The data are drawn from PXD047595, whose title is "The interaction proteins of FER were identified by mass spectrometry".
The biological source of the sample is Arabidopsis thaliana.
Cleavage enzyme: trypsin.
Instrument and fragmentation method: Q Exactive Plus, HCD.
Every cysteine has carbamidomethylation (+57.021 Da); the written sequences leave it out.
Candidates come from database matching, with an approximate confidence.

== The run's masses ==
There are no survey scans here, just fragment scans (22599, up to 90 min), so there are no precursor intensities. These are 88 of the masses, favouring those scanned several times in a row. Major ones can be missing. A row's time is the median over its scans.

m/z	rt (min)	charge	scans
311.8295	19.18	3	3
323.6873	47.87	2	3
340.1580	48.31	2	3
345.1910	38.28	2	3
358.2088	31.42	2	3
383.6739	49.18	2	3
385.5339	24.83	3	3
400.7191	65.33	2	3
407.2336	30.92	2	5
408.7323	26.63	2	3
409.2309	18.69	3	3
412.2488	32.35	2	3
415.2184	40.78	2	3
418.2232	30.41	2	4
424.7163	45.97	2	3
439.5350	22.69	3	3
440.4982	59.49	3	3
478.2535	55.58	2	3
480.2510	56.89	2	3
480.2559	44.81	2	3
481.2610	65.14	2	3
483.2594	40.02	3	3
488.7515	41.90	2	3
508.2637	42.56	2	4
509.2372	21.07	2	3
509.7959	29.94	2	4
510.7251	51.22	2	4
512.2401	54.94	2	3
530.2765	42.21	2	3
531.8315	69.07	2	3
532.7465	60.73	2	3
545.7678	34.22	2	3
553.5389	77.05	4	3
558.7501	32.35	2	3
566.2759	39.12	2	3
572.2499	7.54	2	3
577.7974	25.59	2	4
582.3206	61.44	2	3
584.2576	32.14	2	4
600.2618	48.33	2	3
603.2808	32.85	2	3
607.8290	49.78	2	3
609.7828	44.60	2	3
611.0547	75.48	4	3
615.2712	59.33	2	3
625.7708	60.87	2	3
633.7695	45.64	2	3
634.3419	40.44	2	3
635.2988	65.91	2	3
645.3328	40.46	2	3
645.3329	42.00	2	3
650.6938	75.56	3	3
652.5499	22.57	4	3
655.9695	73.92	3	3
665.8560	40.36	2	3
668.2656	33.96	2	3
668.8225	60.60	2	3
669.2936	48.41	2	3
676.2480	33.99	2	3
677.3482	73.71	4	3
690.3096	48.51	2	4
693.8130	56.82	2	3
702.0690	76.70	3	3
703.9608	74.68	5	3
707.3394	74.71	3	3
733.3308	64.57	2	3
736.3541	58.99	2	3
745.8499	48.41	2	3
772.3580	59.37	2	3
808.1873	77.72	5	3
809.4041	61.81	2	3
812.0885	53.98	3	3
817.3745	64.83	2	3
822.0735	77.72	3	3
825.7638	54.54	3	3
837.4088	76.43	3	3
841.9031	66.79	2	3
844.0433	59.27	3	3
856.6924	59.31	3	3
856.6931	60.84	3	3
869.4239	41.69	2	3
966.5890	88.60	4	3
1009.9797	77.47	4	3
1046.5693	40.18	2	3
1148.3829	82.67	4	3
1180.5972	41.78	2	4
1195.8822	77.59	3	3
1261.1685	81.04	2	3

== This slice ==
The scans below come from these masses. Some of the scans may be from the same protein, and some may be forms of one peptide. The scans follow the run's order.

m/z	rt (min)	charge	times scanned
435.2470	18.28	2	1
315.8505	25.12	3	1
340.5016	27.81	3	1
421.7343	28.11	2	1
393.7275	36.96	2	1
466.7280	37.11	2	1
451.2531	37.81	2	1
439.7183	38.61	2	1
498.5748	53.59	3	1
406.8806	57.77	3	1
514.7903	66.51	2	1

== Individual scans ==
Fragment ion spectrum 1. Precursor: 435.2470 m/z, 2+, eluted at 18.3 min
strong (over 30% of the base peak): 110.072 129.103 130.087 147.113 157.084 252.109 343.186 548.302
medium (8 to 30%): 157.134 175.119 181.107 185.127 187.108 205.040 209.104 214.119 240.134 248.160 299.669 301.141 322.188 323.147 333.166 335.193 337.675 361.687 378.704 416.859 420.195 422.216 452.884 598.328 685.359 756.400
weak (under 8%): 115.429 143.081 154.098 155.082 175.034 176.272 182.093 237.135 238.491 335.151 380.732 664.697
Likeliest peptide: IAHNVSTK [near certain]
What each peak is: 110.07 -> Imm-H, 129.10 -> y1-H2O, 343.19 -> y6++, 147.11 -> y1, 130.09 -> y1-NH3, 252.11 -> internal HN, 548.30 -> y5, 378.70 -> y7++, 209.10 -> internal AH, 335.19 -> y3, 248.16 -> y2, 157.13 -> a2, 322.19 -> b3, 422.22 -> internal AHNV, 685.36 -> y6, 323.15 -> internal AHN, 756.40 -> y7, 185.13 -> b2, 181.11 -> internal AH-CO, 214.12 -> internal NV, 187.11 -> internal VS

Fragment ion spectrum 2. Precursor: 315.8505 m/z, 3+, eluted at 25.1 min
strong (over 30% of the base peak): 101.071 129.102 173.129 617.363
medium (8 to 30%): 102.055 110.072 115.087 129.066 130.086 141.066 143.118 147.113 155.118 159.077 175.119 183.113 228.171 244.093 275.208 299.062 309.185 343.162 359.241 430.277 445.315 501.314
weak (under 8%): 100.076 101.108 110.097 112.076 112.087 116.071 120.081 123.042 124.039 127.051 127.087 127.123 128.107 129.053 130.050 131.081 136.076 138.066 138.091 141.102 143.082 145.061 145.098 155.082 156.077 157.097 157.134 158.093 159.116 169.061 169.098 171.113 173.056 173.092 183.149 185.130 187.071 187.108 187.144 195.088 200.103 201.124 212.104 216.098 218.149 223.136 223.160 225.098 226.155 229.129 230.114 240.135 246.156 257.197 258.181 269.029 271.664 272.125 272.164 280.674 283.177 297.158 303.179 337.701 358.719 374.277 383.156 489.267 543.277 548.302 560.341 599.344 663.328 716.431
Likeliest peptide: GATVGDAVKK [near certain]
What each peak is: 129.10 -> y1-H2O, 101.07 -> a2, 617.36 -> y6, 129.07 -> b2, 275.21 -> y2, 147.11 -> y1, 244.09 -> internal GDA, 130.09 -> y1-NH3, 445.32 -> y4, 343.16 -> internal VGDA, 309.19 -> y6++, 257.20 -> y2-H2O, 374.28 -> y3, 223.16 -> y4++, 101.11 -> Imm-K, 258.18 -> y2-NH3, 560.34 -> y5, 280.67 -> y5++, 716.43 -> y7, 358.72 -> y7++, 272.16 -> y5-NH3++, 212.10 -> b3-H2O, 272.13 -> internal VGD, 230.11 -> b3

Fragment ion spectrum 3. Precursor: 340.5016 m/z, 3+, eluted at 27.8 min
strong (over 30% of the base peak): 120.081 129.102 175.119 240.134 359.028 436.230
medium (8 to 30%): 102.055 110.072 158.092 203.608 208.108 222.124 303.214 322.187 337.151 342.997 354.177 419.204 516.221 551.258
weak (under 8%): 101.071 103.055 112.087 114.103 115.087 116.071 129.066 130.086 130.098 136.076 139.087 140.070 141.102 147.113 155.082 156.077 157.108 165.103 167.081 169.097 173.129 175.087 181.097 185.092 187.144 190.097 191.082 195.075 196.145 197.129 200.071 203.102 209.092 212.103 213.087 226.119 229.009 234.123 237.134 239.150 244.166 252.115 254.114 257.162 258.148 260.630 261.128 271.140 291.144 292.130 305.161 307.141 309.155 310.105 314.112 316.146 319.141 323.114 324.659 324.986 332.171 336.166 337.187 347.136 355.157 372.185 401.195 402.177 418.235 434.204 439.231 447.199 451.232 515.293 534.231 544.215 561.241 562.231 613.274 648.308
Likeliest peptide: EKNPDNFR [near certain]
What each peak is: 120.08 -> Imm-F, 175.12 -> y1, 240.13 -> b2-H2O, 436.23 -> y3, 322.19 -> y2, 354.18 -> b3-H2O, 551.26 -> y4, 419.20 -> y3-NH3, 102.06 -> a1, 158.09 -> y1-NH3, 226.12 -> b4-H2O++, 534.23 -> y4-NH3, 112.09 -> Imm-R-NH3, 305.16 -> y2-NH3, 372.19 -> b3, 258.15 -> b2, 648.31 -> y5, 451.23 -> b4-H2O, 324.66 -> y5++, 316.15 -> y5-NH3++, 157.11 -> y1-H2O

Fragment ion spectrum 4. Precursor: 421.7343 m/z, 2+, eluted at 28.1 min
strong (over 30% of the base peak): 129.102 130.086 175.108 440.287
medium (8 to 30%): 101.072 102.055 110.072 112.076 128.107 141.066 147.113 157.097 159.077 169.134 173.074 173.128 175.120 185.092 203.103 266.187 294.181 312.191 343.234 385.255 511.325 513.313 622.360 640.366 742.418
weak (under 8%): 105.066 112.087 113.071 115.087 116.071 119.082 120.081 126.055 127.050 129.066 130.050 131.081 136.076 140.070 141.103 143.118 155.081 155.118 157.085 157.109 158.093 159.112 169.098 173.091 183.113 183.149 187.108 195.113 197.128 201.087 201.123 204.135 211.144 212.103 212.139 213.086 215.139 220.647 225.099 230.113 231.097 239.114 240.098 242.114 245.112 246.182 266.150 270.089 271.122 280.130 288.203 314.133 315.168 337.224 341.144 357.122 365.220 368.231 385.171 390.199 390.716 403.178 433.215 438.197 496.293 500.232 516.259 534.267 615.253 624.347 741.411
Likeliest peptide: TTEAPPVK [near certain]
What each peak is: 440.29 -> y4, 130.09 -> y1-NH3, 129.10 -> y1-H2O, 175.11 -> a2, 343.23 -> y3, 185.09 -> b2-H2O, 147.11 -> y1, 203.10 -> b2, 511.33 -> y5, 640.37 -> y6, 294.18 -> internal PPV, 102.06 -> Imm-E, 169.13 -> internal PV-CO, 622.36 -> y6-H2O, 169.10 -> internal AP, 141.10 -> internal AP-CO, 195.11 -> internal PP, 213.09 -> internal TE-H2O, 231.10 -> internal TE, 741.41 -> y7, 197.13 -> internal PV, 201.09 -> internal EA, 314.13 -> b3-H2O, 246.18 -> y2, 266.15 -> internal APP, 403.18 -> b4, 220.65 -> y4++, 365.22 -> internal APPV, 500.23 -> b5, 385.17 -> b4-H2O, 173.09 -> internal EA-CO

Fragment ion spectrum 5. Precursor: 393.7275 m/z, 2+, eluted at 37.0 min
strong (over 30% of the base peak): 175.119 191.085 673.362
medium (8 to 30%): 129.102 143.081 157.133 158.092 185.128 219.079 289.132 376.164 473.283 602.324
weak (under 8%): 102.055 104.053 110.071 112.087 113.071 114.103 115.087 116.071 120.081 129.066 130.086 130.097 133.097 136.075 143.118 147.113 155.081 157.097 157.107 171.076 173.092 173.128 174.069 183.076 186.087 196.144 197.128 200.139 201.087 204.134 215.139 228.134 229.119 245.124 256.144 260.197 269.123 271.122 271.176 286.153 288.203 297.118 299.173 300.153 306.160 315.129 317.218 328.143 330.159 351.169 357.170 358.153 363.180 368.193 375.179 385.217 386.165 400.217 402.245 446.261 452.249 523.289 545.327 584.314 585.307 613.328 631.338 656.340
Likeliest peptide: IAEANLR [near certain]
What each peak is: 175.12 -> y1, 673.36 -> y6, 602.32 -> y5, 158.09 -> y1-NH3, 157.13 -> a2, 473.28 -> y4, 185.13 -> b2, 112.09 -> Imm-R-NH3, 297.12 -> internal EAN-H2O, 315.13 -> internal EAN, 584.31 -> y5-H2O, 201.09 -> internal AE, 271.18 -> y2-NH3, 385.22 -> precursor-NH3++, 186.09 -> internal AN, 102.06 -> Imm-E, 288.20 -> y2, 402.25 -> y3, 157.11 -> y1-H2O, 173.09 -> internal AE-CO, 200.14 -> internal NL-CO, 656.34 -> y6-NH3, 299.17 -> internal ANL, 386.17 -> internal AEAN, 183.08 -> internal AE-H2O, 228.13 -> internal NL

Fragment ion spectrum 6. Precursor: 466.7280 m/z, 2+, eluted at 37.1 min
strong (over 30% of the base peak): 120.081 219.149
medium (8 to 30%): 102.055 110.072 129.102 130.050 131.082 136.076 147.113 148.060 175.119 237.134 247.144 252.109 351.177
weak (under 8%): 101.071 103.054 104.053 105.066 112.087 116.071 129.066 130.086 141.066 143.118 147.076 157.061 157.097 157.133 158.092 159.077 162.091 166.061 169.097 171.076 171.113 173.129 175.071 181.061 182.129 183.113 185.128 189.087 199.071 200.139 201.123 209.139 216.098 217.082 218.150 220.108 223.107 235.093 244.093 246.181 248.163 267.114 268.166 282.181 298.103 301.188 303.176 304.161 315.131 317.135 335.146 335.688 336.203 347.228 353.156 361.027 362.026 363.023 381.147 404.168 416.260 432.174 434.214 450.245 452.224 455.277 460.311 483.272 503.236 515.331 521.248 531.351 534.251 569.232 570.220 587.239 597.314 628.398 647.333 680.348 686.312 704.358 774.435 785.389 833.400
Likeliest peptide: FVVHNTSE [near certain]
What each peak is: 120.08 -> Imm-F, 219.15 -> a2, 110.07 -> Imm-H, 148.06 -> y1, 237.13 -> internal VH, 102.06 -> Imm-E, 130.05 -> y1-H2O, 252.11 -> internal HN, 351.18 -> internal VHN, 247.14 -> b2, 235.09 -> y2, 217.08 -> y2-H2O, 216.10 -> internal NT, 336.20 -> internal VVH, 452.22 -> internal VHNT, 209.14 -> internal VH-CO, 587.24 -> y5, 483.27 -> b4, 686.31 -> y6, 353.16 -> internal HNT, 597.31 -> b5, 189.09 -> internal TS, 450.25 -> internal VVHN, 171.08 -> internal TS-H2O, 335.15 -> y6-NH3++, 570.22 -> y5-NH3, 680.35 -> b6-H2O, 785.39 -> b7, 455.28 -> a4, 432.17 -> y4-H2O, 569.23 -> y5-H2O

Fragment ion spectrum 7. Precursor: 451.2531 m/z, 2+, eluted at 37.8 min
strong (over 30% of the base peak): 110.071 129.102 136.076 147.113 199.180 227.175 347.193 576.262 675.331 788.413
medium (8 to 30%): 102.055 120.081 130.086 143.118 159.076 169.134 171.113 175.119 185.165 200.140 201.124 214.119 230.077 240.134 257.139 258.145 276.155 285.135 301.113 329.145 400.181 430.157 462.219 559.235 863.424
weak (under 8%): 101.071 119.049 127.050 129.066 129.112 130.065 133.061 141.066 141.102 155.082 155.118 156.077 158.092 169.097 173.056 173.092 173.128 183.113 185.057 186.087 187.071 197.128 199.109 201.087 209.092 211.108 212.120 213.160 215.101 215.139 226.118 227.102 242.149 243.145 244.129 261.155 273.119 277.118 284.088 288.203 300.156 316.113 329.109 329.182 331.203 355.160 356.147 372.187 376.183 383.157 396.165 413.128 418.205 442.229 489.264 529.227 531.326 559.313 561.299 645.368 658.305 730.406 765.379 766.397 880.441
Likeliest peptide: ILVNDAEK [near certain]
What each peak is: 199.18 -> a2, 675.33 -> y6, 576.26 -> y5, 129.10 -> y1-H2O, 788.41 -> y7, 147.11 -> y1, 347.19 -> y3, 227.18 -> b2, 329.15 -> internal VND, 258.15 -> y2-H2O, 301.11 -> internal NDA, 130.09 -> y1-NH3, 462.22 -> y4, 276.16 -> y2, 230.08 -> internal ND, 185.17 -> internal LV-CO, 102.06 -> Imm-E, 400.18 -> internal VNDA, 430.16 -> internal NDAE, 214.12 -> internal VN, 559.24 -> y5-NH3, 159.08 -> internal DA-CO, 201.09 -> internal AE, 316.11 -> internal DAE, 658.31 -> y6-NH3, 213.16 -> internal LV, 187.07 -> internal DA, 442.23 -> internal LVND, 173.09 -> internal AE-CO, 329.18 -> y3-H2O

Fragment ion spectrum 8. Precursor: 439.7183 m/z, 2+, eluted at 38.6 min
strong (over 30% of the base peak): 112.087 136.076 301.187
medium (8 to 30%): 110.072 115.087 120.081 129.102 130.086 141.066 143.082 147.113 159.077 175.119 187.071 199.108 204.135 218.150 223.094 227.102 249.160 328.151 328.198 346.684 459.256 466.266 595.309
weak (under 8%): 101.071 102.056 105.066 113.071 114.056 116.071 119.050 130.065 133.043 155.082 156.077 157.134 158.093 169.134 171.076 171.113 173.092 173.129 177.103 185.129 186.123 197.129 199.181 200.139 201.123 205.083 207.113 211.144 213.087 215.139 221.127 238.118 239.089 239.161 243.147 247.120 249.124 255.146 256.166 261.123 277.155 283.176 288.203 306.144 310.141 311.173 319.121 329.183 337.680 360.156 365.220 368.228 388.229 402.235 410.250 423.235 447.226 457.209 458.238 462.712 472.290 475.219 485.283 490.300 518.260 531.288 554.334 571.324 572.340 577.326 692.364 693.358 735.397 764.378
Likeliest peptide: ADPETFAK [near certain]
What each peak is: 129.10 -> y1-H2O, 147.11 -> y1, 130.09 -> y1-NH3, 159.08 -> a2, 346.68 -> y6++, 120.08 -> Imm-F, 595.31 -> y5, 466.27 -> y4, 218.15 -> y2, 187.07 -> b2, 692.36 -> y6, 365.22 -> y3, 102.06 -> Imm-E, 200.14 -> y2-H2O, 201.12 -> y2-NH3, 337.68 -> y6-H2O++

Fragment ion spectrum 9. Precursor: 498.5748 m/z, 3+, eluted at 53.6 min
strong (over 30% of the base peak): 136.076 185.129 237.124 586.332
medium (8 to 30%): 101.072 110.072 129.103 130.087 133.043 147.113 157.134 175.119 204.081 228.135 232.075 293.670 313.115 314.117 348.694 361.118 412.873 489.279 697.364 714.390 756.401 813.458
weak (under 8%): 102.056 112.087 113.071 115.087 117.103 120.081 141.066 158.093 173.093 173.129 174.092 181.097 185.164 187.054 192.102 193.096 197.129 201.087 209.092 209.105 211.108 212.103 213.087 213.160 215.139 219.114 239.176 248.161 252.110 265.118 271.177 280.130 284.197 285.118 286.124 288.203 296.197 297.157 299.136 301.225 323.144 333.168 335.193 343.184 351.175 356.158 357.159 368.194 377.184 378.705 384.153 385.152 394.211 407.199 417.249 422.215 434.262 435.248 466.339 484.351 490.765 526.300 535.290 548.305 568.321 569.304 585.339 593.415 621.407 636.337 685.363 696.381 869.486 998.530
Against scan 1, this peptide measures about 624.22 Da heavier. Shared peaks include that scan's y1, y2, y3, y5, y6, y6++, y7 and y7++.
Likeliest peptide: TYCAEIAHNVSTK [near certain]
What each peak is: 237.12 -> a2, 136.08 -> Imm-Y, 361.12 -> internal CAE, 133.04 -> Imm-C(cam), 129.10 -> y1-H2O, 110.07 -> Imm-H, 147.11 -> y1, 756.40 -> y7, 130.09 -> y1-NH3, 685.36 -> y6, 335.19 -> y3, 548.31 -> y5, 248.16 -> y2, 102.06 -> Imm-E, 422.22 -> internal AHNV, 869.49 -> y8, 265.12 -> b2, 323.14 -> internal AHN, 535.29 -> y10++, 434.26 -> y4, 998.53 -> y9, 343.18 -> y6++, 490.77 -> y9-H2O++, 435.25 -> y8++, 378.71 -> y7++

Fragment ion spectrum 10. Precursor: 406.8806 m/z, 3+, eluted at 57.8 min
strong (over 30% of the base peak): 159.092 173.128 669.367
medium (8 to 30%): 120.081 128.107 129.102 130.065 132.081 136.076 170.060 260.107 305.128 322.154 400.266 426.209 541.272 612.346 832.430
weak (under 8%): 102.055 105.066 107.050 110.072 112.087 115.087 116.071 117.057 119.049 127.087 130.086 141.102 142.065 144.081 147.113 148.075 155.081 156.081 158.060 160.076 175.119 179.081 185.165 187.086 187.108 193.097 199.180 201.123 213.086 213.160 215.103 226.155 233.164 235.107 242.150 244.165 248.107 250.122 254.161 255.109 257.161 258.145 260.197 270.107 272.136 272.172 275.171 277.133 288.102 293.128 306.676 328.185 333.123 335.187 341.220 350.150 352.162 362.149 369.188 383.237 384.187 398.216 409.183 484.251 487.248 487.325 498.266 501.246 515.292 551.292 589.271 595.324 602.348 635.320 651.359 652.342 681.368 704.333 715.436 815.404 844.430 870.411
Likeliest peptide: SIWYGPDRPK [near certain]
What each peak is: 173.13 -> a2, 159.09 -> Imm-W, 669.37 -> y6, 136.08 -> Imm-Y, 322.15 -> internal WY-CO, 832.43 -> y7, 612.35 -> y5, 400.27 -> y3, 426.21 -> internal GPDR, 129.10 -> y1-H2O, 306.68 -> y5++, 147.11 -> y1, 201.12 -> b2, 244.17 -> y2, 515.29 -> y4, 335.19 -> y6++, 652.34 -> y6-NH3, 130.09 -> y1-NH3, 155.08 -> internal GP, 369.19 -> b3-H2O, 127.09 -> internal GP-CO, 112.09 -> Imm-R-NH3, 704.33 -> b6, 226.16 -> y2-H2O, 589.27 -> b5-H2O, 213.09 -> internal PD, 651.36 -> y6-H2O, 383.24 -> y3-NH3, 270.11 -> internal GPD, 498.27 -> y4-NH3, 501.25 -> y8-NH3++, 815.40 -> y7-NH3, 350.15 -> internal WY, 595.32 -> y5-NH3, 272.14 -> internal DR, 254.16 -> internal RP

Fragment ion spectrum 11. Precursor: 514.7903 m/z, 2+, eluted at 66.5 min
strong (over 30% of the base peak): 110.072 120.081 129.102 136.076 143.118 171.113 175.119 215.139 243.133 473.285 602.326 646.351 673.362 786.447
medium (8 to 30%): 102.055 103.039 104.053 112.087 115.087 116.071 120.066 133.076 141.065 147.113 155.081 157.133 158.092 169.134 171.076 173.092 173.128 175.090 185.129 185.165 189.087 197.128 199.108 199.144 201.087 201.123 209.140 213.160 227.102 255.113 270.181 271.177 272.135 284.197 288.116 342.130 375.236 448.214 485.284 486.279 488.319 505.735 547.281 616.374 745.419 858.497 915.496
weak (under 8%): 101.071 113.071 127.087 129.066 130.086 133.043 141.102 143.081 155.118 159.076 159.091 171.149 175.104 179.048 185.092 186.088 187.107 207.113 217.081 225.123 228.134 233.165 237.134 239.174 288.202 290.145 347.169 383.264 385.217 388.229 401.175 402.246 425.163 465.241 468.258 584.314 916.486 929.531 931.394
Relative to scan 5, the neutral mass is about 242.13 Da heavier. Recurring here: scan 5's y1, y2, y3, y4, y5 and y6.
Likeliest peptide: LEIAEANLR [near certain]
What each peak is: 215.14 -> a2, 175.12 -> y1, 243.13 -> b2, 673.36 -> y6, 786.45 -> y7, 602.33 -> y5, 473.29 -> y4, 102.06 -> Imm-E, 158.09 -> y1-NH3, 915.50 -> y8, 112.09 -> Imm-R-NH3, 271.18 -> y2-NH3, 584.31 -> y5-H2O, 225.12 -> b2-H2O, 385.22 -> y3-NH3, 288.20 -> y2, 402.25 -> y3

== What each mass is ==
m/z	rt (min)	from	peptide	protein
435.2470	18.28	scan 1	IAHNVSTK	RPL32A
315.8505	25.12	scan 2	GATVGDAVKK	MPT3
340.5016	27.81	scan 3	EKNPDNFR	LFNR1
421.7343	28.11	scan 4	TTEAPPVK	LFNR1
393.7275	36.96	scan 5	IAEANLR	atpE
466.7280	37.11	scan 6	FVVHNTSE	RPL32A
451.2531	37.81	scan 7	ILVNDAEK	atpE
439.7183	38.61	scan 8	ADPETFAK	LHCB2.4 (or a close relative)
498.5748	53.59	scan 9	TYCAEIAHNVSTK	RPL32A
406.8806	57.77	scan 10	SIWYGPDRPK	LHCB2.4 (or a close relative)
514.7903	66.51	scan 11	LEIAEANLR	atpE

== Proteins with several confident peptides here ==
- Scans 1, 6 and 9: 3 peptides of Large ribosomal subunit protein eL32z (RPL32A, P49211). These scans cover residues 75-82 and 92-104 of its 133 residues.
- Scans 3 and 4: 2 peptides of Ferredoxin--NADP reductase, leaf isozyme 1, chloroplastic (LFNR1, Q9FKW6). These scans cover residues 54-61 and 267-274 of its 360 residues.
- Scans 5, 7 and 11: 3 peptides of ATP synthase epsilon chain, chloroplastic (atpE, P09468). These scans cover residues 76-83 and 96-104 of its 132 residues.
- Scans 8 and 10: 2 peptides of Chlorophyll a-b binding protein 2.4, chloroplastic (LHCB2.4, Q9XF87). These scans cover residues 48-57 and 87-94 of its 266 residues. Each could also come from a close relative.